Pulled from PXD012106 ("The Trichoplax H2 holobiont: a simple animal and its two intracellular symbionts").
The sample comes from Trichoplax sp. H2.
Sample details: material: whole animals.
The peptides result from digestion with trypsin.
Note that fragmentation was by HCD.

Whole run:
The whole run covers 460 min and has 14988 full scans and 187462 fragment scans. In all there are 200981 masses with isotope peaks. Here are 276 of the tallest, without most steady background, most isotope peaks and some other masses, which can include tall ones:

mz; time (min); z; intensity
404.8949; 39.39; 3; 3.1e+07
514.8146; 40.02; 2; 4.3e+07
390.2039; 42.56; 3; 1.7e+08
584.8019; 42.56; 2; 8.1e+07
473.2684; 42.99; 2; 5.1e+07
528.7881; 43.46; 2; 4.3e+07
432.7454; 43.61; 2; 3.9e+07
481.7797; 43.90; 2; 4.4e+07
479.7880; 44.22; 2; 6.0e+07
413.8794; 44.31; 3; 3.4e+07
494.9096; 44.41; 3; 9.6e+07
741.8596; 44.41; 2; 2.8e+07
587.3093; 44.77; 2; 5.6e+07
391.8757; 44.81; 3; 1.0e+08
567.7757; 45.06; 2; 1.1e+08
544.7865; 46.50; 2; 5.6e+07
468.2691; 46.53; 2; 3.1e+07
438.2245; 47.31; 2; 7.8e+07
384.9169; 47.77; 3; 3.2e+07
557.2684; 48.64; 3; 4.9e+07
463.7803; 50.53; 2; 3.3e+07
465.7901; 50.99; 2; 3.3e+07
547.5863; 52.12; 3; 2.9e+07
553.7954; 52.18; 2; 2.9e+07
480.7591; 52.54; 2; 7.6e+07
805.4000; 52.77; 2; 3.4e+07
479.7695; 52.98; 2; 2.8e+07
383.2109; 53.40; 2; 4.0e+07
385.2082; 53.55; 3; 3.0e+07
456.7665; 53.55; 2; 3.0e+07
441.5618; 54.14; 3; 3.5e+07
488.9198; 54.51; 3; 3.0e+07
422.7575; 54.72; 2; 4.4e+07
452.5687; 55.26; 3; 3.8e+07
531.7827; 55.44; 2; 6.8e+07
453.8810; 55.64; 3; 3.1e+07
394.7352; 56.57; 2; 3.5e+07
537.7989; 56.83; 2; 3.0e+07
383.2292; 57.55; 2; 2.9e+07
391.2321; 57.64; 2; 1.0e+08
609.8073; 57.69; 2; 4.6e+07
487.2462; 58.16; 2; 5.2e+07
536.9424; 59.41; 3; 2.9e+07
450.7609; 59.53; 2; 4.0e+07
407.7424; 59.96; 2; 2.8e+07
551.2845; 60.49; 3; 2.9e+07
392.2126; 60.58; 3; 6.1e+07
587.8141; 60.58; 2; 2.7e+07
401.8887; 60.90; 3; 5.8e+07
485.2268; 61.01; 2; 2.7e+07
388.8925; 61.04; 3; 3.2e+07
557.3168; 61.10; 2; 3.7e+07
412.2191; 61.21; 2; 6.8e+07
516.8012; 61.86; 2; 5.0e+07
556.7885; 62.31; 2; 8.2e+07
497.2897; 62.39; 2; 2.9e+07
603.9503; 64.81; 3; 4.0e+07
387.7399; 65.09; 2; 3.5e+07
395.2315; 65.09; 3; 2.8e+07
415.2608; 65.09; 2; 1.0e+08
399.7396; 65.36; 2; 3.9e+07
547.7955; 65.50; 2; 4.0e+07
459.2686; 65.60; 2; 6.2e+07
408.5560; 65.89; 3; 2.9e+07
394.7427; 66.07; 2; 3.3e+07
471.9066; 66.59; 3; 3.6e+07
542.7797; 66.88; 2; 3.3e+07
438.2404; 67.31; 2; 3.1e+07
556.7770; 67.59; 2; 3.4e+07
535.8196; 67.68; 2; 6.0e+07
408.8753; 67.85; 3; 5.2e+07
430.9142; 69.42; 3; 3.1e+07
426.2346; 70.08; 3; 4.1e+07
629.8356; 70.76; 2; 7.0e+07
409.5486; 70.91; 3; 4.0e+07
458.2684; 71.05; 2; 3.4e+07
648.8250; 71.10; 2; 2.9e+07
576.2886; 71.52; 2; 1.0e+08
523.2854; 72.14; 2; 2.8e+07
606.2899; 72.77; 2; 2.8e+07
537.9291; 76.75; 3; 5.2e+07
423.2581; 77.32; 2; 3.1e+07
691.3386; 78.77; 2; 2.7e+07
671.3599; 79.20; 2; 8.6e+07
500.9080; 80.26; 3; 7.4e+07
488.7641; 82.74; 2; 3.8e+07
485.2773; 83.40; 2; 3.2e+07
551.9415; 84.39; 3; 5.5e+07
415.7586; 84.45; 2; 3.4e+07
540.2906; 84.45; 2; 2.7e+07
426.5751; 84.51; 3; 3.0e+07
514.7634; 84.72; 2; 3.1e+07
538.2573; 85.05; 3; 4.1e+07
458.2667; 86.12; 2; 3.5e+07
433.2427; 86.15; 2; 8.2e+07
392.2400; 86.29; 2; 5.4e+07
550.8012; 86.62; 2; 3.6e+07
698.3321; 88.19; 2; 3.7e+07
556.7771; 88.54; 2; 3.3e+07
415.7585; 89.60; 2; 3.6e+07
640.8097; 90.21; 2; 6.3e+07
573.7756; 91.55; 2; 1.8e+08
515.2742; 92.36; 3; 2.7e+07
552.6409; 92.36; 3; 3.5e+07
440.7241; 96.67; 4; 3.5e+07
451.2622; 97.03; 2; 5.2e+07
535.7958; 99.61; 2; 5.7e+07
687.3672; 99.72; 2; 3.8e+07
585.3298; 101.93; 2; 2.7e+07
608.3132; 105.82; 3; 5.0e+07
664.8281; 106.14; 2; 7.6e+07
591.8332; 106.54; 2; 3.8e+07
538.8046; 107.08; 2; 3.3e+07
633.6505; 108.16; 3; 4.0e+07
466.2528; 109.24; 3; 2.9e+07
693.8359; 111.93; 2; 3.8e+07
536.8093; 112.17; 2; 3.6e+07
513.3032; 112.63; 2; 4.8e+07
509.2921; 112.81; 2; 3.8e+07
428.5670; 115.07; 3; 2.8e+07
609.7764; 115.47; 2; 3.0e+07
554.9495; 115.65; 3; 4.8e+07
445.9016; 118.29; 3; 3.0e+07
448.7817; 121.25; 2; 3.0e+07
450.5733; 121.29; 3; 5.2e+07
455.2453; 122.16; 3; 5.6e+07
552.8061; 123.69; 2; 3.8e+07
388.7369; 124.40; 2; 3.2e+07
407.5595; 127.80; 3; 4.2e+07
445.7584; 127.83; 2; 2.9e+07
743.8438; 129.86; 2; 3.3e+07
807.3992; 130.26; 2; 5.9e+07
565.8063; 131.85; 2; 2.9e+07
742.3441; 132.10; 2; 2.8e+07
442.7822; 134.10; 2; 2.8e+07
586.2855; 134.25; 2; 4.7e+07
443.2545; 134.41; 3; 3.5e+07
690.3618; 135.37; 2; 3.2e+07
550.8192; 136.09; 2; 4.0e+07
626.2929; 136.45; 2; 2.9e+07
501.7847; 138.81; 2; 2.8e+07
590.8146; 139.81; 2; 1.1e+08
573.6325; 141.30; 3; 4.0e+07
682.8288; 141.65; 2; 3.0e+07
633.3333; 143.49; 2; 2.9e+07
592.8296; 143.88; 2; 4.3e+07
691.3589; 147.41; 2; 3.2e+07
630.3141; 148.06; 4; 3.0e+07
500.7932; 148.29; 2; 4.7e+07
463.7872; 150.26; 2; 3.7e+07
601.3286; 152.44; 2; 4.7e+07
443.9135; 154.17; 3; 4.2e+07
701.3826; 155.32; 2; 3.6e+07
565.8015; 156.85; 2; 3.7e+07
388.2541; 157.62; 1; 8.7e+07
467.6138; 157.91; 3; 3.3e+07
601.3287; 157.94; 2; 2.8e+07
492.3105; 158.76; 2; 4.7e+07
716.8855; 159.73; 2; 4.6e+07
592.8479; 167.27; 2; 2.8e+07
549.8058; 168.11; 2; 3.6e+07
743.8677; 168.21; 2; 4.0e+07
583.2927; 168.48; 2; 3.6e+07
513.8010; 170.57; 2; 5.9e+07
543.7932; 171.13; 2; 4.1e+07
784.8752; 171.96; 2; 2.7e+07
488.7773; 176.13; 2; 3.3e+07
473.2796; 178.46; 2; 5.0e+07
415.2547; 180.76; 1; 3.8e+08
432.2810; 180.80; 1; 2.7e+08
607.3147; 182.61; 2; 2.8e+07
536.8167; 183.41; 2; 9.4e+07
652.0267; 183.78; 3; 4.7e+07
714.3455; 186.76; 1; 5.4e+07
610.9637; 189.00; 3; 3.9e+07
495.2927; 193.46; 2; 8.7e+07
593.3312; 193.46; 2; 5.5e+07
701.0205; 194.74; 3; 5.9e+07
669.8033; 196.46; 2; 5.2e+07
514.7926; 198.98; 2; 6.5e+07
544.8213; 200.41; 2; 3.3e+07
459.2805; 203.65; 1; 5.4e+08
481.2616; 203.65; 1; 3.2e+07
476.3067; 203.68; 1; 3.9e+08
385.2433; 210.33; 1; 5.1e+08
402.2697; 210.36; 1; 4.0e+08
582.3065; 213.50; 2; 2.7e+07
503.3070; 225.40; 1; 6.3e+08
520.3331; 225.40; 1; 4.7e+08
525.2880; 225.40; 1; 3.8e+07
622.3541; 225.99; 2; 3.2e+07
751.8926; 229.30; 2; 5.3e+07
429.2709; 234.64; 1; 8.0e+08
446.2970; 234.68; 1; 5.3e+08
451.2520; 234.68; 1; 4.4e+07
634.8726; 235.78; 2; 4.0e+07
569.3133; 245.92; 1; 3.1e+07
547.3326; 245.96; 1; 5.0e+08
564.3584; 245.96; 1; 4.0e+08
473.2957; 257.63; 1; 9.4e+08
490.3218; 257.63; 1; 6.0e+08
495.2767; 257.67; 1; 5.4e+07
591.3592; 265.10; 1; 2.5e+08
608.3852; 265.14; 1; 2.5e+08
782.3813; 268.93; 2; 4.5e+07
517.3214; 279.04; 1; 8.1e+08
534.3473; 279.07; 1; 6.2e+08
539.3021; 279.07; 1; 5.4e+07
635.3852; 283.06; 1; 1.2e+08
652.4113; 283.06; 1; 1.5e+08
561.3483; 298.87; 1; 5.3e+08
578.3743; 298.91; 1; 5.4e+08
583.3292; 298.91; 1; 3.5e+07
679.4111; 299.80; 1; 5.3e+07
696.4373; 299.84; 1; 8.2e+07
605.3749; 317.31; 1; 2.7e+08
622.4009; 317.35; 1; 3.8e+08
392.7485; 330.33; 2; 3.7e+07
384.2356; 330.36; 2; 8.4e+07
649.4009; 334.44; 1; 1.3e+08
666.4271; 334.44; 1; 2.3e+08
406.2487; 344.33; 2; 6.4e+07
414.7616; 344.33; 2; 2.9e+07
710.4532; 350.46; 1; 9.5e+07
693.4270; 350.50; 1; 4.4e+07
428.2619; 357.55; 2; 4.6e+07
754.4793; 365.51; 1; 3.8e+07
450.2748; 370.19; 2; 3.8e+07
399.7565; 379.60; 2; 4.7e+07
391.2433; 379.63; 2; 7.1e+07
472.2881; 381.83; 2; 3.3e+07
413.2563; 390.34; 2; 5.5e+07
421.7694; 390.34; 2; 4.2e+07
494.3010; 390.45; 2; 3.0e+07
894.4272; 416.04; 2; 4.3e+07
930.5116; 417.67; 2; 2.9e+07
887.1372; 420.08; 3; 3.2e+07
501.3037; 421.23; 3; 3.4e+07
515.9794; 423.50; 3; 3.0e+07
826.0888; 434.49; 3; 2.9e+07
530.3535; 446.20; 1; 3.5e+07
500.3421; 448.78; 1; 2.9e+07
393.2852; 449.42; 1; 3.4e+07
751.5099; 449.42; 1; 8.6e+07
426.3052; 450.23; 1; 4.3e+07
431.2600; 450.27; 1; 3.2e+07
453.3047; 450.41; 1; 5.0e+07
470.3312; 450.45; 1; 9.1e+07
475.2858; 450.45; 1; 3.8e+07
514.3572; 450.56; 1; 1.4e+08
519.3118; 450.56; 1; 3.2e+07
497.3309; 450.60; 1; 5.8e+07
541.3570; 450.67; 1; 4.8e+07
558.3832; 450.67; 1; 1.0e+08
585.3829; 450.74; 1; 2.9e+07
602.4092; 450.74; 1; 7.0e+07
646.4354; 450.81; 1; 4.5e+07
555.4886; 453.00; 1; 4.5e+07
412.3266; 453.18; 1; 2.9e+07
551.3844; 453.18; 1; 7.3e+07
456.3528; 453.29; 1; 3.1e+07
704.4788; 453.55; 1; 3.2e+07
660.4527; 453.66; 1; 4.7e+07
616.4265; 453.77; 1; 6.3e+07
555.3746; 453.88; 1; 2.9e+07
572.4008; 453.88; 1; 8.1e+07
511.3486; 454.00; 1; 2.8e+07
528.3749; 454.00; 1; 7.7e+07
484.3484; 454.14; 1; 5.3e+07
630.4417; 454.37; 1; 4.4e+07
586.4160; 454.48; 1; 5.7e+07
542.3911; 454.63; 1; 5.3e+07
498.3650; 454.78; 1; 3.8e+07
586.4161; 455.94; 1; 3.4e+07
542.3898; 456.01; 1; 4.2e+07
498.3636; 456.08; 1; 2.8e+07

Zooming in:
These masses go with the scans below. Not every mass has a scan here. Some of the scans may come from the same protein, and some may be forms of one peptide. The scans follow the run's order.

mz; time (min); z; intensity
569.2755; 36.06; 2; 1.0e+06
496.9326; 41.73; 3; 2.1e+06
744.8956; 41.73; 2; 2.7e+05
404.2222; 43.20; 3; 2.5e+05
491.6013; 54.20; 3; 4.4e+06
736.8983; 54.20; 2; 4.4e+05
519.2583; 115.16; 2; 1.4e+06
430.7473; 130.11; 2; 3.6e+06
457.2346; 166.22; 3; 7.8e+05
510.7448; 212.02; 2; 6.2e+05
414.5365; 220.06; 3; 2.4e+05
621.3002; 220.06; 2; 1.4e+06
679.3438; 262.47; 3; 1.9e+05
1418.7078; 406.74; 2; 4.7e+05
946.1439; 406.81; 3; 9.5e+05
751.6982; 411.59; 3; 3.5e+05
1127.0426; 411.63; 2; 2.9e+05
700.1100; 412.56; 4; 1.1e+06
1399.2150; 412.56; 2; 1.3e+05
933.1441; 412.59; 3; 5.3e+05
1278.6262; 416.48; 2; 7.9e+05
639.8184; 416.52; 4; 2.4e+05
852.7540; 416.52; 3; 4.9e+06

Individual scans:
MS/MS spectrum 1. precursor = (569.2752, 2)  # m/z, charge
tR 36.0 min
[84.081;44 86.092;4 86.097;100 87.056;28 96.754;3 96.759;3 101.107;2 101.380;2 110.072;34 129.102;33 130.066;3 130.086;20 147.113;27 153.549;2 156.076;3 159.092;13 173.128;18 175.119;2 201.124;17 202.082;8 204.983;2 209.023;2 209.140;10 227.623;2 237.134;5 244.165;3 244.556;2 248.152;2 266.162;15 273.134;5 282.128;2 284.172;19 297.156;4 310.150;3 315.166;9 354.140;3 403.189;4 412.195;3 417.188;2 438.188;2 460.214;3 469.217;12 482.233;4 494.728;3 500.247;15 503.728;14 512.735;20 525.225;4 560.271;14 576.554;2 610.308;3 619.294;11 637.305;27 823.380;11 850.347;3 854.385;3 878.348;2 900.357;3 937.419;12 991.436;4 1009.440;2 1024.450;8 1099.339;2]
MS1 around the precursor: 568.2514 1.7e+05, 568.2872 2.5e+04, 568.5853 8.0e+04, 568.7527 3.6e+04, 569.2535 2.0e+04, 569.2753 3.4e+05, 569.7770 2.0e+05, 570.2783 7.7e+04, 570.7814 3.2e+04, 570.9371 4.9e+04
Fragment assignments: 84.081 (immonium K-NH3), 86.097 (immonium L/I), 87.056 (immonium N), 101.107 (immonium K), 110.072 (immonium H), 129.102 (y1-H2O), 130.086 (y1-NH3), 147.113 (y1), 159.092 (immonium W), 173.128 (a2), 201.124 (b2), 202.082 (int(SN)), 266.162 (y2-H2O), 284.172 (y2), 297.156 (b3-H2O), 310.150 (y5-H2O 2+), 315.166 (b3), 354.140 (int(HSE)), 403.189 (y6-H2O 2+), 412.195 (y6 2+), 438.188 (int(NWH)), 460.214 (y7-H2O 2+), 469.217 (y7 2+), 482.233 (y4-H2O), 500.247 (y4), 503.728 (y8-H2O 2+), 512.735 (y8 2+), 560.271 (prec-H2O 2+), 619.294 (y5-H2O), 637.305 (y5), 823.380 (y6), 854.385 (b7), 937.419 (y7), 991.436 (b8), 1024.450 (y8)
Proposed peptide: ISNWHSEHK (firm, 99%)
Protein: FERM domain-containing protein (TRIADDRAFT_25177, B3RY21, Trichoplax adhaerens)

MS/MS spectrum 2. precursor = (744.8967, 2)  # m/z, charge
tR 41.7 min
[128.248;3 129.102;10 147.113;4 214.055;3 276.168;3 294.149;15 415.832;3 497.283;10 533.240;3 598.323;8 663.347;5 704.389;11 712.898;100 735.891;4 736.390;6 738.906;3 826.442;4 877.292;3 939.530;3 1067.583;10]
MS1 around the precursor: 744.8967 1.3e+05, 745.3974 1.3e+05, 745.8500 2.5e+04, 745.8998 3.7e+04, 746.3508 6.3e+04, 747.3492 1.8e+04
Fragment assignments: 129.102 (y1-H2O), 147.113 (y1), 294.149 (y2), 497.283 (b4), 533.240 (y4-NH3), 663.347 (y5), 712.898 (prec-CH4SO 2+), 735.891 (prec-H2O 2+), 736.390 (prec-NH3 2+), 826.442 (b7), 939.530 (b8), 1067.583 (b9)
Proposed peptide: RKPDTVEIQQM[Oxidation]K (firm, 99%)
Protein: FERM domain-containing protein (TRIADDRAFT_25177, B3RY21, Trichoplax adhaerens)

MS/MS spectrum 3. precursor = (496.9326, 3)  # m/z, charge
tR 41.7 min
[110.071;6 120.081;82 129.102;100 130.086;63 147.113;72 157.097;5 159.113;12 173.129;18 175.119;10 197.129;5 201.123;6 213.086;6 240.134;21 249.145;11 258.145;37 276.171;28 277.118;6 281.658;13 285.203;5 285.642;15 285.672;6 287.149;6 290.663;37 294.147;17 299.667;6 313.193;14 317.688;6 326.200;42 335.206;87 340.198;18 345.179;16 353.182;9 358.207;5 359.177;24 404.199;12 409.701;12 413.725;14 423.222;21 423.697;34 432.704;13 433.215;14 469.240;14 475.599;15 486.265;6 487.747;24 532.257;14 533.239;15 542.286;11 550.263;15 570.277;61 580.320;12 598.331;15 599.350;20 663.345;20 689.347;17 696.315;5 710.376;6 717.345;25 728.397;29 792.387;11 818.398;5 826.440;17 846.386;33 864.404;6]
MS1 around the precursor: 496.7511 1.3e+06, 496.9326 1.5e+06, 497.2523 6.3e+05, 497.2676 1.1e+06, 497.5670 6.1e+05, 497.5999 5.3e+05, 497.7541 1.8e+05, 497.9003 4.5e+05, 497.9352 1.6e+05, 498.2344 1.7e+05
Same neutral mass as scan 2, in a different charge state and at about the same time. Shared peaks include scan 2's b7, y1, y2 and y5.
Fragment assignments: 129.102 (y1-H2O), 130.086 (y1-NH3), 147.113 (y1), 249.145 (b4 2+), 277.118 (y2-NH3), 285.203 (b2), 290.663 (b5-H2O 2+), 294.147 (y2), 299.667 (b5 2+), 340.198 (b6-H2O 2+), 358.207 (y3-CH4SO), 404.199 (y3-H2O), 413.725 (b7 2+), 475.599 (prec-CH4SO 3+), 486.265 (y4-CH4SO), 487.747 (y8-H2O 2+), 532.257 (y4-H2O), 533.239 (y4-NH3), 550.263 (y4), 580.320 (b5-H2O), 598.331 (b5), 599.350 (y5-CH4SO), 663.345 (y5), 728.397 (y6-CH4SO), 792.387 (y6), 826.440 (b7)
Proposed peptide: RKPDTVEIQQM[Oxidation]K (firm, 99%)
Protein: FERM domain-containing protein (TRIADDRAFT_25177, B3RY21, Trichoplax adhaerens)
Probable co-eluting peptide: FREHFEK (2+, m/z 496.75): 423.222 (y3), 570.277 (b4), 717.345 (b5), 846.386 (b6)

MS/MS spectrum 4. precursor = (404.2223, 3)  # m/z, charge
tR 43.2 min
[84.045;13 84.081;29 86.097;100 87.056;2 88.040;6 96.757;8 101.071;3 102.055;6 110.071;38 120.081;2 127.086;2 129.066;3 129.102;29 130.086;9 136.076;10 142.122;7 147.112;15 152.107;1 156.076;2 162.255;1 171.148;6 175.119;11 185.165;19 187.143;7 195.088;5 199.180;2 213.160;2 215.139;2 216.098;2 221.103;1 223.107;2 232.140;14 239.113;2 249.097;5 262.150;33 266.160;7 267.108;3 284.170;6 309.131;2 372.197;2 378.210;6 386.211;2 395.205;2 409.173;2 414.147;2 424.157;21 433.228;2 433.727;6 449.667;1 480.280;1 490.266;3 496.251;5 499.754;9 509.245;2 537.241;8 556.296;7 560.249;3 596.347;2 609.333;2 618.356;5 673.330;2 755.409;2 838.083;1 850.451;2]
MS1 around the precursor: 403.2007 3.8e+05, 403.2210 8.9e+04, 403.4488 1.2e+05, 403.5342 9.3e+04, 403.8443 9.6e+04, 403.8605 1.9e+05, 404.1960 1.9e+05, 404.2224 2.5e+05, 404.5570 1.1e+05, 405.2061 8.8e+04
Fragment assignments: 84.045 (immonium Q-NH3), 84.081 (immonium K-NH3), 86.097 (immonium L/I), 88.040 (immonium D), 101.071 (immonium Q), 110.071 (immonium H), 175.119 (y1), 185.165 (a2), 213.160 (b2), 262.150 (y2), 266.160 (int(HK)), 378.210 (y6 2+), 433.727 (y7-NH3 2+), 490.266 (y4), 499.754 (y8 2+), 509.245 (int(DQHK)), 556.296 (y9 2+), 618.356 (y5), 755.409 (y6)
Proposed peptide: VLDQHKLDSR (firm, 99%)
Protein: FERM domain-containing protein (TRIADDRAFT_25177, B3RY21, Trichoplax adhaerens)

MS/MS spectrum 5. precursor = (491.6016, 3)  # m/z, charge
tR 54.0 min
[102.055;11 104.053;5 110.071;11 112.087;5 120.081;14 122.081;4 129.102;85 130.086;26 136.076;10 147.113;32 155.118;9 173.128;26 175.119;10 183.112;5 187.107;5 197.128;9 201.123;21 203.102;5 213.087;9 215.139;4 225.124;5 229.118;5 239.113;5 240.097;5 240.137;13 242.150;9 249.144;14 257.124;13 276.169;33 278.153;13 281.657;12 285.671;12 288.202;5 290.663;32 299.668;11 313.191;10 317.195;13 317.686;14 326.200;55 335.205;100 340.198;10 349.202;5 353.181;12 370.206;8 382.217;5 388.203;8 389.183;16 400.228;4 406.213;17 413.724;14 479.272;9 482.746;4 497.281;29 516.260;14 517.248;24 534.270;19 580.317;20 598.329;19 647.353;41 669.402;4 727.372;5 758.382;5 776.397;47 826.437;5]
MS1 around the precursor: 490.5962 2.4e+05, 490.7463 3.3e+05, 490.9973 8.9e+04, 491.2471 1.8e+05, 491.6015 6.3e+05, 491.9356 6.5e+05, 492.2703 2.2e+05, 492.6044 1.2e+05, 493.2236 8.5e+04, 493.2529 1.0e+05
Against scan 3, this peptide measures about 15.99 Da lighter. Shared peaks include scan 3's b4 2+, b5, b5 2+, b7, b7 2+ and y1. Shifted by that mass: scan 3's y2 to 278.153, y4 to 534.270, y5 to 647.353, y6 to 776.397.
Fragment assignments: 102.055 (immonium E), 104.053 (immonium M), 112.087 (immonium R-NH3), 129.102 (y1-H2O), 130.086 (y1-NH3), 147.113 (y1), 173.128 (int(TV-CO)), 183.112 (int(TV-H2O)), 201.123 (int(TV)), 213.087 (int(PD)), 229.118 (int(VE)), 240.137 (b4-H2O 2+), 242.150 (int(IQ)), 249.144 (b4 2+), 257.124 (int(QQ)), 278.153 (y2), 290.663 (b5-H2O 2+), 299.668 (b5 2+), 340.198 (b6-H2O 2+), 349.202 (b6 2+), 370.206 (int(IQQ)), 388.203 (y3-H2O), 389.183 (y3-NH3), 406.213 (y3), 413.724 (b7 2+), 479.272 (b4-H2O), 497.281 (b4), 516.260 (y4-H2O), 517.248 (y4-NH3), 534.270 (y4), 580.317 (b5-H2O), 598.329 (b5), 647.353 (y5), 758.382 (y6-H2O), 776.397 (y6), 826.437 (b7)
Proposed peptide: RKPDTVEIQQMK (firm, 99%)
Protein: FERM domain-containing protein (TRIADDRAFT_25177, B3RY21, Trichoplax adhaerens)

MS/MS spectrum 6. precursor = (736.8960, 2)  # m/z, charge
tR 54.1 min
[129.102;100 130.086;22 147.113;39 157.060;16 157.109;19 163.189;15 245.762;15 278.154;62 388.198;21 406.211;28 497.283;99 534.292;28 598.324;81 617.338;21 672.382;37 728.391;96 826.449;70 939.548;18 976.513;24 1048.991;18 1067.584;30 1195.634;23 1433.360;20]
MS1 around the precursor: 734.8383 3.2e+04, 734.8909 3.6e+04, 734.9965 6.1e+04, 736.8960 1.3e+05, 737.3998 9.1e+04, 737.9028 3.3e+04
The same neutral mass as scan 5, in a different charge state and at about the same time. Recurring here: that scan's b4, b5, b7, y1, y2 and y3.
Fragment assignments: 129.102 (y1-H2O), 130.086 (y1-NH3), 147.113 (y1), 278.154 (y2), 388.198 (y3-H2O), 406.211 (y3), 497.283 (b4), 534.292 (b9 2+), 598.324 (b5), 728.391 (prec-NH3 2+), 826.449 (b7), 976.513 (y8), 1067.584 (b9), 1195.634 (b10)
Proposed peptide: RKPDTVEIQQMK (firm, 99%)
Protein: FERM domain-containing protein (TRIADDRAFT_25177, B3RY21, Trichoplax adhaerens)

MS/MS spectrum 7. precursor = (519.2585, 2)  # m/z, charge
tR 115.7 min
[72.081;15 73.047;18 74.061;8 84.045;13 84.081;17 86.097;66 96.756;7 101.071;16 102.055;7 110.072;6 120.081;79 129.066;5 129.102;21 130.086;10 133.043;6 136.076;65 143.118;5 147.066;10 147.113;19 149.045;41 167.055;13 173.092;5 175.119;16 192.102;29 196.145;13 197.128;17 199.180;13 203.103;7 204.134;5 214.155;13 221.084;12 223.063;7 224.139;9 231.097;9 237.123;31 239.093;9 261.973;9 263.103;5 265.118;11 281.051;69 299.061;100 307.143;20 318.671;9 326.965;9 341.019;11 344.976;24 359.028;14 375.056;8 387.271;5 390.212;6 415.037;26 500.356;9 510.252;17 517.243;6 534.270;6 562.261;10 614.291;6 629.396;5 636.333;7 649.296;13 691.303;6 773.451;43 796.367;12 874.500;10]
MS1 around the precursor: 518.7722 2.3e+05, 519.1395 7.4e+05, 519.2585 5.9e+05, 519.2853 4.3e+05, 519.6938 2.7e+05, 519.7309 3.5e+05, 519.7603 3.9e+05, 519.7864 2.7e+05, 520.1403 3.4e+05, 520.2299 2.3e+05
Fragment assignments: 72.081 (immonium V), 84.045 (immonium Q-NH3), 84.081 (immonium K-NH3), 86.097 (immonium L/I), 101.071 (a1), 120.081 (immonium F), 129.102 (y1-H2O), 130.086 (y1-NH3), 133.043 (immonium C(cam)), 147.113 (y1), 214.155 (a2), 224.139 (b2-H2O), 307.143 (y2), 510.252 (prec-H2O 2+), 517.243 (y4-NH3), 534.270 (y4), 614.291 (b5-H2O), 649.296 (y5), 796.367 (y6)
Proposed peptide: QLFDQVC[Carbamidomethyl]K (firm, 99%)
Protein: FERM domain-containing protein (TRIADDRAFT_25177, B3RY21, Trichoplax adhaerens)
Probable co-eluting peptide: YTGSEILVR (2+, m/z 519.28): 175.119 (y1), 265.118 (b2), 387.271 (y3), 500.356 (y4), 629.396 (y5), 773.451 (y7), 874.500 (y8)

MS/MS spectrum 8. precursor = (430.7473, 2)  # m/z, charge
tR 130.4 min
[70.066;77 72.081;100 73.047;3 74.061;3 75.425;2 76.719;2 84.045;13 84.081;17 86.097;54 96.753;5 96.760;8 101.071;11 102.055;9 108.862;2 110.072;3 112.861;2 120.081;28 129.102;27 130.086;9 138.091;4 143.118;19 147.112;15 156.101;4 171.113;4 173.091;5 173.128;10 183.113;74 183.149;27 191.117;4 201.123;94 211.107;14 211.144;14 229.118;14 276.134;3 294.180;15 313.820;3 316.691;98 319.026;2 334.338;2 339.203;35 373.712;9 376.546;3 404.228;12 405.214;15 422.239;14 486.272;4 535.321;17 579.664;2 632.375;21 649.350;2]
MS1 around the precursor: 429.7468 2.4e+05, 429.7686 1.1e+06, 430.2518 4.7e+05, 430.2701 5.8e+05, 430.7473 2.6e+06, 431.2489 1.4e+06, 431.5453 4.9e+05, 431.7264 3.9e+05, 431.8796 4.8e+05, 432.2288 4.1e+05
Fragment assignments: 70.066 (immonium P), 72.081 (immonium V), 84.045 (immonium E-H2O), 84.081 (immonium K-NH3), 86.097 (immonium L/I), 101.071 (immonium Q), 102.055 (a1), 120.081 (immonium F), 129.102 (y1-H2O), 130.086 (y1-NH3), 147.112 (y1), 183.149 (int(PL-CO)), 201.123 (a2), 211.107 (b2-H2O), 211.144 (int(PL)), 229.118 (b2), 276.134 (int(QF)), 294.180 (y2), 316.691 (y5 2+), 339.203 (int(PLQ)), 404.228 (y3-H2O), 405.214 (y3-NH3), 422.239 (y3), 486.272 (int(PLQF)), 535.321 (y4), 632.375 (y5)
Proposed peptide: EVPLQFK (firm, 99%)
Protein: FERM domain-containing protein (TRIADDRAFT_25177, B3RY21, Trichoplax adhaerens)

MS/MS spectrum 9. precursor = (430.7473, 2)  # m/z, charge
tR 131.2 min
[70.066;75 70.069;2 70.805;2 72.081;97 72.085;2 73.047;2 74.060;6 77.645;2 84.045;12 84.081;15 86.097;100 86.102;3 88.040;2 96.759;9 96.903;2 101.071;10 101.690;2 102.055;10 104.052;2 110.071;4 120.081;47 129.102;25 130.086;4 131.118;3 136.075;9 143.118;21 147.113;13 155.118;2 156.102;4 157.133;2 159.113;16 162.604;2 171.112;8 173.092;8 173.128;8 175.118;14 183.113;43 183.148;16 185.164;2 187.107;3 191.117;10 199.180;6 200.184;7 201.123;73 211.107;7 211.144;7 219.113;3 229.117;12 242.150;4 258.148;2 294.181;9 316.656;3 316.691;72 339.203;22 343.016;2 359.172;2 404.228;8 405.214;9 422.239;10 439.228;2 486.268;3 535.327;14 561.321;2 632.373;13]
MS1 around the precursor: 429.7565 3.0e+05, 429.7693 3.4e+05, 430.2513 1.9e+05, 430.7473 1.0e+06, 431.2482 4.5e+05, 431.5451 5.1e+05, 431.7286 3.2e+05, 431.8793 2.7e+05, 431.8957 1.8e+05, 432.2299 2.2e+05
Same precursor as scan 8. Recurring here: that scan's b2, y1, y2, y3, y4, y5 and y5 2+.
Fragment assignments: 70.066 (immonium P), 72.081 (immonium V), 84.045 (immonium E-H2O), 84.081 (immonium K-NH3), 86.097 (immonium L/I), 101.071 (immonium Q), 102.055 (a1), 120.081 (immonium F), 129.102 (y1-H2O), 130.086 (y1-NH3), 147.113 (y1), 183.148 (int(PL-CO)), 201.123 (a2), 211.107 (b2-H2O), 211.144 (int(PL)), 229.117 (b2), 242.150 (int(LQ)), 294.181 (y2), 316.691 (y5 2+), 339.203 (int(PLQ)), 404.228 (y3-H2O), 405.214 (y3-NH3), 422.239 (y3), 486.268 (int(PLQF)), 535.327 (y4), 632.373 (y5)
Proposed peptide: EVPLQFK (good, 95%)
Protein: FERM domain-containing protein (TRIADDRAFT_25177, B3RY21, Trichoplax adhaerens)

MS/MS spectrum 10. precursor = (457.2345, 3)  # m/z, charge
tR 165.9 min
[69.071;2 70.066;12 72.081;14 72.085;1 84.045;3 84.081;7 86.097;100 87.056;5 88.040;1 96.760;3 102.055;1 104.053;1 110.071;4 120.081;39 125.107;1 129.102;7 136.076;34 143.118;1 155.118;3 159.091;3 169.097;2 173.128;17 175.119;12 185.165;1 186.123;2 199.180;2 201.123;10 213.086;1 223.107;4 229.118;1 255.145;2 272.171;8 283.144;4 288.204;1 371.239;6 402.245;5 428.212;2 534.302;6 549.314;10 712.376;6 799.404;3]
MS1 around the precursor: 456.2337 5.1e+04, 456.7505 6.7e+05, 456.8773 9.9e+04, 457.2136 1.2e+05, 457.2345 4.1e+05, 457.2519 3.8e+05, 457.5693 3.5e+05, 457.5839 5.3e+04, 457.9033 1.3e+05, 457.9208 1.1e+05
Fragment assignments: 70.066 (immonium P), 72.081 (immonium V), 84.081 (immonium K-NH3), 87.056 (immonium N), 88.040 (immonium D), 120.081 (immonium F), 136.076 (immonium Y), 175.119 (y1), 186.123 (y3 2+), 255.145 (y2-NH3), 272.171 (y2), 371.239 (y3), 428.212 (b4), 534.302 (y4)
Proposed peptide: KSPDFNFYVPR (firm, 99%)
Protein: FERM domain-containing protein (TRIADDRAFT_25177, B3RY21, Trichoplax adhaerens)
Probable co-eluting peptide: LSYFNLR (2+, m/z 456.75): 201.123 (b2), 288.204 (y2), 402.245 (y3), 549.314 (y4), 712.376 (y5), 799.404 (y6)

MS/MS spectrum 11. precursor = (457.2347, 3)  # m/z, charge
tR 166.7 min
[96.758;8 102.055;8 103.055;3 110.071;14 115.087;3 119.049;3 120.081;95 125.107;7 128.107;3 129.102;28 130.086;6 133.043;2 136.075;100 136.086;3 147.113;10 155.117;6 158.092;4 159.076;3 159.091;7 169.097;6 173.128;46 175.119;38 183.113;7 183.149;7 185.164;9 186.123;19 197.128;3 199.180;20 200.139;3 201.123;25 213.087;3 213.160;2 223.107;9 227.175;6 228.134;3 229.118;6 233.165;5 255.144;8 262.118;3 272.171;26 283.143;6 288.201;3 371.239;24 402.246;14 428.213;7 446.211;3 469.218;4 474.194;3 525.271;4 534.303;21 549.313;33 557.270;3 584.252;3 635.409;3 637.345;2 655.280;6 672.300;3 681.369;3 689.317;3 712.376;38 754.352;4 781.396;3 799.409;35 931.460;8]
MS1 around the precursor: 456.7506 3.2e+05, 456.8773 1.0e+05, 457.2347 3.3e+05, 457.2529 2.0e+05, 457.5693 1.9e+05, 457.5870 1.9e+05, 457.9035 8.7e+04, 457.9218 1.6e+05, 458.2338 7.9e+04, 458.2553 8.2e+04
Same precursor as scan 10. The peaks in common include that scan's b4, y1, y2, y3, y3 2+ and y4.
Fragment assignments: 120.081 (immonium F), 136.075 (immonium Y), 158.092 (y1-NH3), 175.119 (y1), 186.123 (y3 2+), 197.128 (int(VP)), 213.087 (int(PD)), 255.144 (y2-NH3), 262.118 (int(FN)), 272.171 (y2), 371.239 (y3), 428.213 (b4), 474.194 (int(PDFN)), 534.303 (y4), 557.270 (b5-H2O), 672.300 (b6-NH3), 681.369 (y5)
Proposed peptide: KSPDFNFYVPR (firm, 99%)
Protein: FERM domain-containing protein (TRIADDRAFT_25177, B3RY21, Trichoplax adhaerens)
Probable co-eluting peptide: LSYFNLR (2+, m/z 456.75): 201.123 (b2), 288.201 (y2), 402.246 (y3), 549.313 (y4), 712.376 (y5), 799.409 (y6)

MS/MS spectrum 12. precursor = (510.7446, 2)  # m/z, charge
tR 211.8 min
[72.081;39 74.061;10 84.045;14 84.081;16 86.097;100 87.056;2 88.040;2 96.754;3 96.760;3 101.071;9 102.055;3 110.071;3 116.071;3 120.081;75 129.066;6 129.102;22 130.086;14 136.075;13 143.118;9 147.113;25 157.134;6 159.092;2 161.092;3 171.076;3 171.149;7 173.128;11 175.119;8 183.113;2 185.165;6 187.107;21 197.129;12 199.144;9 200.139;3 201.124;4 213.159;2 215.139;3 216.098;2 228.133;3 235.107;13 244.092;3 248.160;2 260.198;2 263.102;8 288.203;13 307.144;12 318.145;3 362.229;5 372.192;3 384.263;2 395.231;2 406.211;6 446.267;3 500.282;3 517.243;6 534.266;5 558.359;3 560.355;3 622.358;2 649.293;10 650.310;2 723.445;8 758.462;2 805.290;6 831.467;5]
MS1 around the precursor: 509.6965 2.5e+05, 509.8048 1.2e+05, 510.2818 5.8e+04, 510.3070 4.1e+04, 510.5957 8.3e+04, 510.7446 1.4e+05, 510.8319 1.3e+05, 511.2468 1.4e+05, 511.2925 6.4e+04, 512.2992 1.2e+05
Relative to scan 7, this peptide measures about 17.03 Da lighter. The peaks in common include that scan's y1, y2, y4 and y5.
Fragment assignments: 72.081 (immonium V), 84.045 (a1), 84.081 (immonium K-NH3), 86.097 (immonium L/I), 88.040 (immonium D), 101.071 (immonium Q), 120.081 (immonium F), 129.102 (y1-H2O), 130.086 (y1-NH3), 147.113 (y1), 197.129 (a2), 200.139 (int(QV-CO)), 216.098 (int(DQ-CO)), 228.133 (int(QV)), 235.107 (int(FD-CO)), 244.092 (int(DQ)), 263.102 (int(FD)), 307.144 (y2), 372.192 (b3), 406.211 (y3), 517.243 (y4-NH3), 534.266 (y4), 649.293 (y5)
Proposed peptide: [Gln->pyro-Glu]-QLFDQVC[Carbamidomethyl]K (firm, 99%)
Protein: FERM domain-containing protein (TRIADDRAFT_25177, B3RY21, Trichoplax adhaerens)

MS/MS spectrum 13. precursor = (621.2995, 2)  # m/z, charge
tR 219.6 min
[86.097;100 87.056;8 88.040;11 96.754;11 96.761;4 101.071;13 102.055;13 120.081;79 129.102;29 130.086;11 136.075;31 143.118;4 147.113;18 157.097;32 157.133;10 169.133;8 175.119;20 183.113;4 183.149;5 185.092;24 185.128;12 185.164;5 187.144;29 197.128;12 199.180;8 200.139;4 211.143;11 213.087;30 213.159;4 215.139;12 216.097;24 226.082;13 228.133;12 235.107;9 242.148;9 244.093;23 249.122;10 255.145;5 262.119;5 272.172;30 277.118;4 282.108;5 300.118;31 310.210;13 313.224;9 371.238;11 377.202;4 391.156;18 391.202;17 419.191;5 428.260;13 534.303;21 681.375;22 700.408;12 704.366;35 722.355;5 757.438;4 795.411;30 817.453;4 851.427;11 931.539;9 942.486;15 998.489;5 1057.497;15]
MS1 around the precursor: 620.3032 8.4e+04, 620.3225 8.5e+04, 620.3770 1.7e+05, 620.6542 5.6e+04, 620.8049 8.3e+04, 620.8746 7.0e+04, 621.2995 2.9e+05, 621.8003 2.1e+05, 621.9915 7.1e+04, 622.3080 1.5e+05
Against scan 10, this peptide measures about 128.10 Da lighter. The peaks in common include that scan's y1, y2, y3 and y4. Shifted by that mass: that scan's b4 to 300.118 (b3 here).
Fragment assignments: 87.056 (immonium N), 88.040 (immonium D), 120.081 (immonium F), 136.075 (immonium Y), 157.097 (a2), 175.119 (y1), 185.092 (b2), 255.145 (y2-NH3), 272.172 (y2), 282.108 (b3-H2O), 300.118 (b3), 371.238 (y3), 534.303 (y4), 681.375 (y5), 795.411 (y6), 942.486 (y7), 1057.497 (y8)
Proposed peptide: SPDFNFYVPR (firm, 99%)
Protein: FERM domain-containing protein (TRIADDRAFT_25177, B3RY21, Trichoplax adhaerens)

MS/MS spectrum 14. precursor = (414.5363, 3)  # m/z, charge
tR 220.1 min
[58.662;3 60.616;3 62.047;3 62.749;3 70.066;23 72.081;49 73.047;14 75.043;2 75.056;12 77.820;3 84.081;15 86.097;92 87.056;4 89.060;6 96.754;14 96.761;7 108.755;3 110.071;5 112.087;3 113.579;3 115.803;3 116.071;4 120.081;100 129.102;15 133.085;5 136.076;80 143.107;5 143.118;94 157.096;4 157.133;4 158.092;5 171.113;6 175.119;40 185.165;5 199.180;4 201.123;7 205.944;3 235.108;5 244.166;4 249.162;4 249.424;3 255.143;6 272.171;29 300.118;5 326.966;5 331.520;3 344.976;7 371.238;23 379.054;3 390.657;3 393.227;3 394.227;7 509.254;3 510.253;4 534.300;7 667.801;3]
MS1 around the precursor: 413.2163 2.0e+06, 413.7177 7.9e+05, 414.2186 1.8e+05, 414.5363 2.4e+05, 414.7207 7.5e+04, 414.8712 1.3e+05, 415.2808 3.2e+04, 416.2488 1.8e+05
Same neutral mass as scan 13, in a different charge state and at about the same time. Recurring here: scan 13's b3, y1, y2, y3 and y4.
Fragment assignments: 70.066 (immonium P), 72.081 (immonium V), 87.056 (immonium N), 112.087 (immonium R-NH3), 120.081 (immonium F), 136.076 (immonium Y), 157.096 (a2), 158.092 (y1-NH3), 175.119 (y1), 255.143 (y2-NH3), 272.171 (y2), 300.118 (b3), 371.238 (y3), 534.300 (y4)
Proposed peptide: SPDFNFYVPR (firm, 98%)
Protein: FERM domain-containing protein (TRIADDRAFT_25177, B3RY21, Trichoplax adhaerens)

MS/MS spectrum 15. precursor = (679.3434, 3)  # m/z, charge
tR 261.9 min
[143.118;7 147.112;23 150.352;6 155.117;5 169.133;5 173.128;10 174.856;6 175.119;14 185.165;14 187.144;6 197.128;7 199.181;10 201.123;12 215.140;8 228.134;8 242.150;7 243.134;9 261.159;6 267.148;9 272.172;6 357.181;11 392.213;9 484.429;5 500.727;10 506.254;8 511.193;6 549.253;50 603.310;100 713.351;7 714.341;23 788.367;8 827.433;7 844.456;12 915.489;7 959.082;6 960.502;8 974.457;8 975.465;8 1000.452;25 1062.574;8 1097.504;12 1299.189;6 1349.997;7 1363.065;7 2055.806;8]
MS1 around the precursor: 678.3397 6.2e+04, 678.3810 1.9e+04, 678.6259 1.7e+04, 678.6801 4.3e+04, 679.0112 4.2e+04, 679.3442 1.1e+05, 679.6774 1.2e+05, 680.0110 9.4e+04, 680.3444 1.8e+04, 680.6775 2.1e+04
Fragment assignments: 147.112 (y1), 173.128 (a2), 201.123 (b2), 215.140 (int(EL-CO)), 242.150 (int(IQ)), 243.134 (int(EL)), 357.181 (y7-H2O 2+), 392.213 (y4), 506.254 (y5), 603.310 (b6), 713.351 (y7-H2O), 714.341 (b7-H2O), 827.433 (y8-NH3), 844.456 (y8), 915.489 (y9), 974.457 (b9), 975.465 (b9 M+1), 1062.574 (y10)
Proposed peptide: VTSLDSELEFAIQPNTSGK (good, 90%)
Protein: FERM domain-containing protein (TRIADDRAFT_25177, B3RY21, Trichoplax adhaerens)

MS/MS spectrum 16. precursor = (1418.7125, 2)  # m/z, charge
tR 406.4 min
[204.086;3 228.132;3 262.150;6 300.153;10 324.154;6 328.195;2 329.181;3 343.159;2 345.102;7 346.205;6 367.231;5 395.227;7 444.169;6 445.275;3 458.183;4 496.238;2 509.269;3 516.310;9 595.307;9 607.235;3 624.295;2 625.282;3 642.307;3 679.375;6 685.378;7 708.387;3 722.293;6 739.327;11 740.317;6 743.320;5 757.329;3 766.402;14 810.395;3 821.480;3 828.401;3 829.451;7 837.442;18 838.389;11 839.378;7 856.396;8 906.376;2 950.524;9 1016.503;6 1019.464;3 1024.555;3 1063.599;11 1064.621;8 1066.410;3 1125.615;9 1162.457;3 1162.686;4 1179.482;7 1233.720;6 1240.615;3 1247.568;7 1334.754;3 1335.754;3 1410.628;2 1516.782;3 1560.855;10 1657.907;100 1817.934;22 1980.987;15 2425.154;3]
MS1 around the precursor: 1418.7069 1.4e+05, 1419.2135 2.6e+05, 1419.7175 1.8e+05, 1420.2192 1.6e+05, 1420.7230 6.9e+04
Fragment assignments: 228.132 (int(IN)), 300.153 (b3), 324.154 (int(PPE)), 328.195 (y3-H2O), 329.181 (y3-NH3), 343.159 (int(IND)), 345.102 (int(NDD)), 346.205 (y3), 395.227 (b4-H2O), 444.169 (int(NDDV)), 445.275 (y4), 458.183 (int(INDD)), 496.238 (int(PPETA)), 509.269 (b5-H2O), 516.310 (y5), 595.307 (int(PPETAV)), 624.295 (b6-H2O), 625.282 (b6-NH3), 642.307 (b6), 679.375 (y6), 739.327 (b7-H2O), 740.317 (b7-NH3), 757.329 (b7), 766.402 (y7), 828.401 (a8), 829.451 (y16 2+), 837.442 (y8), 838.389 (b8-H2O), 839.378 (b8-NH3), 856.396 (b8), 950.524 (y9), 1019.464 (b9), 1063.599 (y10), 1162.457 (b10-NH3), 1162.686 (y11), 1179.482 (b10), 1233.720 (y12), 1334.754 (y13), 1335.754 (y13 M+1), 1560.855 (y15), 1657.907 (y16), 1817.934 (y17), 1980.987 (y18)
Proposed peptide: EGIINDDVYC[Carbamidomethyl]PPETAVLLASYAVQAK (firm, 99%)
Protein: FERM domain-containing protein (TRIADDRAFT_25177, B3RY21, Trichoplax adhaerens)

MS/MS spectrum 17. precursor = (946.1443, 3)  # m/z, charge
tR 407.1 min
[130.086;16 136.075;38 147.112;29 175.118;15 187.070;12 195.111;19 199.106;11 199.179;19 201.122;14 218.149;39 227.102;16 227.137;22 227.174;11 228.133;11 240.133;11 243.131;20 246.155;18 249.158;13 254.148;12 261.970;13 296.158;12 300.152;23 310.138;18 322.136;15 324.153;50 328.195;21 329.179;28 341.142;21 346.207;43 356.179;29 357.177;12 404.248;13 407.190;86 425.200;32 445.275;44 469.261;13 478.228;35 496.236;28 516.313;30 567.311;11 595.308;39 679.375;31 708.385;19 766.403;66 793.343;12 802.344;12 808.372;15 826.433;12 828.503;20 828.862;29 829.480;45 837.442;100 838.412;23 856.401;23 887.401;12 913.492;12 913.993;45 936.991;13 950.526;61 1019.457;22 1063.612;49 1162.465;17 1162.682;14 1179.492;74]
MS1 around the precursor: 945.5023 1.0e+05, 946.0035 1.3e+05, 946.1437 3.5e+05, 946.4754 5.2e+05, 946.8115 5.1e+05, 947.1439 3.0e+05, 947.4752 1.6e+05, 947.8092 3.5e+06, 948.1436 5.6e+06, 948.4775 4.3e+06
The same neutral mass as scan 16, at another charge. Recurring here: that scan's y4, y5, y6, y7, y8, y9, y10 and y11.
Fragment assignments: 130.086 (y1-NH3), 136.075 (immonium Y), 147.112 (y1), 187.070 (b2), 195.111 (int(PP)), 199.106 (int(PE-CO)), 199.179 (int(II-CO)), 201.122 (y2-NH3), 218.149 (y2), 227.102 (int(PE)), 227.174 (int(II)), 228.133 (int(IN)), 300.152 (b3), 322.136 (int(ASY)), 324.153 (int(PPE)), 328.195 (y3-H2O), 329.179 (y3-NH3), 346.207 (y3), 425.200 (int(PPET)), 445.275 (y4), 496.236 (int(PPETA)), 516.313 (y5), 595.308 (int(PPETAV)), 679.375 (y6), 766.403 (y7), 837.442 (y8), 856.401 (b8), 950.526 (y9), 1019.457 (b9), 1063.612 (y10), 1162.465 (b10-NH3), 1162.682 (y11), 1179.492 (b10)
Proposed peptide: EGIINDDVYC[Carbamidomethyl]PPETAVLLASYAVQAK (firm, 99%)
Protein: FERM domain-containing protein (TRIADDRAFT_25177, B3RY21, Trichoplax adhaerens)

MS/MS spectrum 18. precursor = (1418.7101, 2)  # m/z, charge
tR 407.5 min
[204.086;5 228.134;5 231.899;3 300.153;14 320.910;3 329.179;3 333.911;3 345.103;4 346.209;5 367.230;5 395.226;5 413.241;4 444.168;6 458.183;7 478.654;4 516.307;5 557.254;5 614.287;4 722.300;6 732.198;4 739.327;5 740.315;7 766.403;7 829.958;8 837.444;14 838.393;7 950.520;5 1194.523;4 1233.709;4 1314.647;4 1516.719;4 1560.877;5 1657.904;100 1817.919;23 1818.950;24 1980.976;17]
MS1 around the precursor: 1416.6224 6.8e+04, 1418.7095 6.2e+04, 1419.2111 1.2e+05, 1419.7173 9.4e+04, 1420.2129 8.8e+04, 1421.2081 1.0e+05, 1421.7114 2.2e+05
The same precursor as scan 16. The peaks in common include scan 16's y7, y8, y9, y12, y15, y16, y17 and y18.
Fragment assignments: 228.134 (int(IN)), 300.153 (b3), 329.179 (y3-NH3), 345.103 (int(NDD)), 346.209 (y3), 395.226 (b4-H2O), 413.241 (b4), 444.168 (int(NDDV)), 458.183 (int(INDD)), 516.307 (y5), 739.327 (b7-H2O), 740.315 (b7-NH3), 766.403 (y7), 837.444 (y8), 838.393 (b8-H2O), 950.520 (y9), 1233.709 (y12), 1560.877 (y15), 1657.904 (y16), 1817.919 (y17), 1980.976 (y18)
Proposed peptide: EGIINDDVYC[Carbamidomethyl]PPETAVLLASYAVQAK (good, 90%)
Protein: FERM domain-containing protein (TRIADDRAFT_25177, B3RY21, Trichoplax adhaerens)

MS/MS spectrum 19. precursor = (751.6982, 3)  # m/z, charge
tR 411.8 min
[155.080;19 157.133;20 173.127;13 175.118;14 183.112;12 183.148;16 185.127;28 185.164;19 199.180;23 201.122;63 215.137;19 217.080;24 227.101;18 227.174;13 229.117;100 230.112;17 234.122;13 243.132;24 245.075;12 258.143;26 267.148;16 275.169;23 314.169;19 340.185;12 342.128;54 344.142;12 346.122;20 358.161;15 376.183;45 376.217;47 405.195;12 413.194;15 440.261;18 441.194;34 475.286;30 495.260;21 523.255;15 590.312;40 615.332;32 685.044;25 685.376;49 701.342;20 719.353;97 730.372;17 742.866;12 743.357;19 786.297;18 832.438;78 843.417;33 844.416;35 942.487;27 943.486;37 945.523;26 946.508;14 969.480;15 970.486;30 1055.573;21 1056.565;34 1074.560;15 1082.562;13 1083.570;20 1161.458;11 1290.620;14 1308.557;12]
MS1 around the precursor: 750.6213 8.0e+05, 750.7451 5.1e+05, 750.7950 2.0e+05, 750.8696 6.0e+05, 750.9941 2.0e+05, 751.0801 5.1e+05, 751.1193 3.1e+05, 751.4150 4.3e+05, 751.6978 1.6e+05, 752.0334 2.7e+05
Fragment assignments: 199.180 (int(LI-CO)), 201.122 (a2), 215.137 (int(EL-CO)), 217.080 (int(SE)), 227.101 (int(PE)), 227.174 (int(LI)), 229.117 (b2), 230.112 (int(TQ)), 243.132 (int(EL)), 245.075 (int(ED)), 258.143 (y2-NH3), 275.169 (y2), 342.128 (int(PED)), 344.142 (int(EDV)), 346.122 (int(SEE)), 358.161 (int(IED)), 376.183 (b3), 376.217 (y3), 441.194 (int(PEDV)), 475.286 (y4), 495.260 (a4), 523.255 (b4), 590.312 (y5), 701.342 (y6-H2O), 719.353 (y6), 832.438 (y7), 945.523 (y8), 1056.565 (y9-H2O), 1074.560 (y9), 1290.620 (y11), 1308.557 (b11)
Proposed peptide: VEFFPEDVSEELIEDVTQK (firm, 99%)
Protein: FERM domain-containing protein (TRIADDRAFT_25177, B3RY21, Trichoplax adhaerens)
Probable co-eluting peptide: LAEVAQLEDLLLVNNPIEEK (3+, m/z 750.75): 185.127 (b2), 314.169 (b3), 405.195 (y3), 615.332 (y5), 843.417 (y7), 942.487 (y8), 969.480 (b9), 1055.573 (y9), 1082.562 (b10)

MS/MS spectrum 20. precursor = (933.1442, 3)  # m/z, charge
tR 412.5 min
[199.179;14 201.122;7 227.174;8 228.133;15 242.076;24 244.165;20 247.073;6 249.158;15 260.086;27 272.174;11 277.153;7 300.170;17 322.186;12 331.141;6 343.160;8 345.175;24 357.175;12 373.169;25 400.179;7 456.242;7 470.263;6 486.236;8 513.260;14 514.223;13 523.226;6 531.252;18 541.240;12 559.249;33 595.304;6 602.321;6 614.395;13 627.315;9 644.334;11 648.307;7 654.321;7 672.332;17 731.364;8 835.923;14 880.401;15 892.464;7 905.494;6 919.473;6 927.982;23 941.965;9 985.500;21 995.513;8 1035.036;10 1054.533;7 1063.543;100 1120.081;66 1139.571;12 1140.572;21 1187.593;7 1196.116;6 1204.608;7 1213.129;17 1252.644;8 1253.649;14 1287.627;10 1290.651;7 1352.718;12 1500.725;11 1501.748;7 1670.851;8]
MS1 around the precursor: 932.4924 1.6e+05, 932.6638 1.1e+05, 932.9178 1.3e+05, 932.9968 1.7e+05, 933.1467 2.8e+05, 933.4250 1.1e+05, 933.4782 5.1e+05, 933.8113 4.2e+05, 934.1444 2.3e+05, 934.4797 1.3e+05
Fragment assignments: 228.133 (int(IN)), 242.076 (b3-H2O), 244.165 (y2), 260.086 (b3), 272.174 (int(LW-CO)), 300.170 (int(LW)), 343.160 (int(GVDA)), 345.175 (a4), 357.175 (int(DALG)), 373.169 (b4), 531.252 (a5), 541.240 (b5-H2O), 559.249 (b5), 614.395 (y5), 644.334 (a6), 654.321 (b6-H2O), 672.332 (b6), 835.923 (y14 2+), 892.464 (y15 2+), 919.473 (y16-NH3 2+), 927.982 (y16 2+), 985.500 (y17 2+), 995.513 (y8), 1035.036 (y18 2+), 1054.533 (y19-H2O 2+), 1063.543 (y19 2+), 1120.081 (y20 2+), 1204.608 (y21-NH3 2+), 1213.129 (y21 2+), 1287.627 (y10), 1500.725 (y12), 1670.851 (y14)
Proposed peptide: GSDLWLGVDALGINVYEHEDRLTPK (firm, 99%)
Protein: FERM domain-containing protein (TRIADDRAFT_25177, B3RY21, Trichoplax adhaerens)

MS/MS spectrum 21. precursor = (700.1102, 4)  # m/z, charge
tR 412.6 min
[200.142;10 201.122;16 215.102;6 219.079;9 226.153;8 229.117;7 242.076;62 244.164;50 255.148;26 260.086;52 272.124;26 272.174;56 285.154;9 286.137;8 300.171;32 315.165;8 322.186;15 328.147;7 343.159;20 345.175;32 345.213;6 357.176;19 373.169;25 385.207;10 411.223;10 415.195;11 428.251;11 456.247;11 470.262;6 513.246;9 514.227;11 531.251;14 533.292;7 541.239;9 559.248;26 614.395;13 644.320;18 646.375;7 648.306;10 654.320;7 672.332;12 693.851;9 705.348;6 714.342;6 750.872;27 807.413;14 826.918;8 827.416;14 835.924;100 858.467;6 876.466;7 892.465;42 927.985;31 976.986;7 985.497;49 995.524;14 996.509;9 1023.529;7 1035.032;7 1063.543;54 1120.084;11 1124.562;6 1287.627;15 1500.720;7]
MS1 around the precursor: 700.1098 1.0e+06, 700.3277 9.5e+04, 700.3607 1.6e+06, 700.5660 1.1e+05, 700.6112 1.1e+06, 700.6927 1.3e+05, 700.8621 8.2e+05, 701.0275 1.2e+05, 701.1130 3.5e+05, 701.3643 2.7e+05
Same neutral mass as scan 20, at another charge and at about the same time. Shared peaks include scan 20's y10, y14 2+, y15 2+, y16 2+, y17 2+, y18 2+, y19 2+ and y20 2+.
Fragment assignments: 201.122 (int(DL-CO)), 215.102 (int(VD)), 226.153 (y2-H2O), 229.117 (int(DL)), 242.076 (b3-H2O), 244.164 (y2), 260.086 (b3), 272.124 (int(GVD)), 272.174 (int(LW-CO)), 285.154 (int(GIN)), 286.137 (int(VDA)), 300.171 (int(LW)), 343.159 (int(GVDA)), 345.175 (a4), 345.213 (y3), 357.176 (int(DALG)), 373.169 (b4), 385.207 (int(LGVD)), 415.195 (int(DLW)), 531.251 (a5), 541.239 (b5-H2O), 559.248 (b5), 614.395 (y5), 644.320 (y10 2+), 654.320 (b6-H2O), 672.332 (b6), 693.851 (y11 2+), 750.872 (y12 2+), 807.413 (y13 2+), 826.918 (y14-H2O 2+), 827.416 (y14-NH3 2+), 835.924 (y14 2+), 858.467 (y7), 892.465 (y15 2+), 927.985 (y16 2+), 976.986 (y17-NH3 2+), 985.497 (y17 2+), 995.524 (y8), 1035.032 (y18 2+), 1063.543 (y19 2+), 1120.084 (y20 2+), 1124.562 (y9), 1287.627 (y10)
Proposed peptide: GSDLWLGVDALGINVYEHEDRLTPK (firm, 99%)
Protein: FERM domain-containing protein (TRIADDRAFT_25177, B3RY21, Trichoplax adhaerens)

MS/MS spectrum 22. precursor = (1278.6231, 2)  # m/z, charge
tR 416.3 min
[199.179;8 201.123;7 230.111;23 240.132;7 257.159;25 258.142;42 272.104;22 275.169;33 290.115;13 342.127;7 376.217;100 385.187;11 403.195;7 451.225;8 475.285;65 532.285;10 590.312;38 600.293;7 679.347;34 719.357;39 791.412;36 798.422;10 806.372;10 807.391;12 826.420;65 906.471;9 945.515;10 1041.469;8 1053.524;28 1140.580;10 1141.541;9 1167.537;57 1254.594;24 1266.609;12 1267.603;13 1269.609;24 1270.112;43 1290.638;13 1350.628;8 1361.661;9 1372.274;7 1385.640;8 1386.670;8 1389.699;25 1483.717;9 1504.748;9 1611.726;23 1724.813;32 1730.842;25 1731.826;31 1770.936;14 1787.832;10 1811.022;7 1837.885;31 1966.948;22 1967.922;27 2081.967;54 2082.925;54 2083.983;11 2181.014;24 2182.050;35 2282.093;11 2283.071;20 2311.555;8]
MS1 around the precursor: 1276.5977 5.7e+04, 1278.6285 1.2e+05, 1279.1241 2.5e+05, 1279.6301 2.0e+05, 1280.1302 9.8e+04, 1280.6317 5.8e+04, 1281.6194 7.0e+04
Against scan 19, this peptide measures about 303.16 Da heavier. Shared peaks include scan 19's y2, y3, y4, y5, y6, y8 and y11. Shifted by that mass: that scan's b2 to 532.285 (b4 here), b3 to 679.347 (b5 here), b4 to 826.420 (b6 here), b11 to 1611.726 (b13 here).
Fragment assignments: 201.123 (int(VT)), 230.111 (int(TQ)), 257.159 (y2-H2O), 258.142 (y2-NH3), 275.169 (y2), 342.127 (int(PED)), 376.217 (y3), 475.285 (y4), 532.285 (b4), 590.312 (y5), 679.347 (b5), 719.357 (y6), 798.422 (a6), 806.372 (b13 2+), 826.420 (b6), 945.515 (y8), 1041.469 (b17 2+), 1141.541 (b19 2+), 1167.537 (b9), 1266.609 (b10), 1267.603 (b10 M+1), 1269.609 (prec-H2O 2+), 1270.112 (prec-NH3 2+), 1290.638 (y11), 1389.699 (y12), 1504.748 (y13), 1611.726 (b13), 1724.813 (b14), 1730.842 (y15), 1837.885 (b15), 1966.948 (b16), 2081.967 (b17), 2181.014 (b18), 2282.093 (b19)
Proposed peptide: FRVEFFPEDVSEELIEDVTQK (firm, 99%)
Protein: FERM domain-containing protein (TRIADDRAFT_25177, B3RY21, Trichoplax adhaerens)

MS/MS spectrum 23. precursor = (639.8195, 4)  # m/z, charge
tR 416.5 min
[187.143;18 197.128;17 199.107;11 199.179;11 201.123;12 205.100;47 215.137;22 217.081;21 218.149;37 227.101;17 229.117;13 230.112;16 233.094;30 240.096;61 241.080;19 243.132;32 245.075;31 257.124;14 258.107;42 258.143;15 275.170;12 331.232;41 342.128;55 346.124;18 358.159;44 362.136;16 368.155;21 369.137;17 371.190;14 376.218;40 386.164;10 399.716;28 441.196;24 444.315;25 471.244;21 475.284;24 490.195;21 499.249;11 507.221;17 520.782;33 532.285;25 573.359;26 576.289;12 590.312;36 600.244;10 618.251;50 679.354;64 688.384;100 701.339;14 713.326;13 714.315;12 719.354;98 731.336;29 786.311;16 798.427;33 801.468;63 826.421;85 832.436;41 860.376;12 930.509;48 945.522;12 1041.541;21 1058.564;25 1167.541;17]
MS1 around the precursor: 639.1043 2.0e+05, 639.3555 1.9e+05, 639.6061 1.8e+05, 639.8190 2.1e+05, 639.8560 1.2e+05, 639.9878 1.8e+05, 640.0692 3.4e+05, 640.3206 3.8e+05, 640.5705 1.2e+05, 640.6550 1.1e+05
Same neutral mass as scan 22, in a different charge state and at about the same time. The peaks in common include that scan's b6, b9, y2, y3, y4, y5, y6 and y8.
Fragment assignments: 258.143 (y2-NH3), 275.170 (y2), 342.128 (int(PED)), 346.124 (int(SEE)), 358.159 (int(IED)), 376.218 (y3), 441.196 (int(PEDV)), 471.244 (int(LIED)), 475.284 (y4), 532.285 (b4), 590.312 (y5), 679.354 (b5), 701.339 (y6-H2O), 719.354 (y6), 798.427 (a6), 826.421 (b6), 832.436 (y7), 945.522 (y8), 1167.541 (b9)
Proposed peptide: FRVEFFPEDVSEELIEDVTQK (firm, 99%)
Protein: FERM domain-containing protein (TRIADDRAFT_25177, B3RY21, Trichoplax adhaerens)
Probable co-eluting peptide: TMEQQLEQEIDEILAK (3+, m/z 639.99): 218.149 (y2), 233.094 (b2), 331.232 (y3), 362.136 (b3), 444.315 (y4), 490.195 (b4), 573.359 (y5), 618.251 (b5), 688.384 (y6), 731.336 (b6), 801.468 (y7), 860.376 (b7), 930.509 (y8), 1058.564 (y9)

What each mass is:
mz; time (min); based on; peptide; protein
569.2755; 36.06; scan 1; ISNWHSEHK; FERM domain-containing protein (B3RY21)
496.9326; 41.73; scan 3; RKPDTVEIQQM[Oxidation]K; FERM domain-containing protein (B3RY21)
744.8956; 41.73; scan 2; RKPDTVEIQQM[Oxidation]K; FERM domain-containing protein (B3RY21)
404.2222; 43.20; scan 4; VLDQHKLDSR; FERM domain-containing protein (B3RY21)
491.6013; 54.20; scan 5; RKPDTVEIQQMK; FERM domain-containing protein (B3RY21)
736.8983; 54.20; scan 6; RKPDTVEIQQMK; FERM domain-containing protein (B3RY21)
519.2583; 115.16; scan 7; QLFDQVC[Carbamidomethyl]K; FERM domain-containing protein (B3RY21)
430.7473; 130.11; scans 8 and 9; EVPLQFK; FERM domain-containing protein (B3RY21)
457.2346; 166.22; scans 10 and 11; KSPDFNFYVPR; FERM domain-containing protein (B3RY21)
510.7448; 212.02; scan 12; [Gln->pyro-Glu]-QLFDQVC[Carbamidomethyl]K; FERM domain-containing protein (B3RY21)
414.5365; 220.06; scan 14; SPDFNFYVPR; FERM domain-containing protein (B3RY21)
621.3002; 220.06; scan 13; SPDFNFYVPR; FERM domain-containing protein (B3RY21)
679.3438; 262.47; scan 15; VTSLDSELEFAIQPNTSGK; FERM domain-containing protein (B3RY21)
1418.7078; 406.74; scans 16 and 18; EGIINDDVYC[Carbamidomethyl]PPETAVLLASYAVQAK; FERM domain-containing protein (B3RY21)
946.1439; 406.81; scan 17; EGIINDDVYC[Carbamidomethyl]PPETAVLLASYAVQAK; FERM domain-containing protein (B3RY21)
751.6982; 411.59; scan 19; VEFFPEDVSEELIEDVTQK; FERM domain-containing protein (B3RY21)
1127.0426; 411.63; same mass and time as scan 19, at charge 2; VEFFPEDVSEELIEDVTQK; FERM domain-containing protein (B3RY21)
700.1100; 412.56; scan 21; GSDLWLGVDALGINVYEHEDRLTPK; FERM domain-containing protein (B3RY21)
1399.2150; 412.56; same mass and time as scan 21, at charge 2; GSDLWLGVDALGINVYEHEDRLTPK; FERM domain-containing protein (B3RY21)
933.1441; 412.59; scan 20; GSDLWLGVDALGINVYEHEDRLTPK; FERM domain-containing protein (B3RY21)
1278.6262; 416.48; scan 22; FRVEFFPEDVSEELIEDVTQK; FERM domain-containing protein (B3RY21)
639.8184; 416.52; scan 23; FRVEFFPEDVSEELIEDVTQK; FERM domain-containing protein (B3RY21)
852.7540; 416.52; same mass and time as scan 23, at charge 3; FRVEFFPEDVSEELIEDVTQK; FERM domain-containing protein (B3RY21)

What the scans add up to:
- Scans 1, 2, 3, 4, 5, 6, 7, 8, 9, 10, 11, 12, 13, 14, 15, 16, 17, 18, 19, 20, 21, 22 and 23: 12 peptides of FERM domain-containing protein (TRIADDRAFT_25177, B3RY21, Trichoplax adhaerens). These scans cover residues 5-31, 69-96, 104-129, 153-162, 168-176, 209-233, 259-269 and 291-302 of its 553 residues.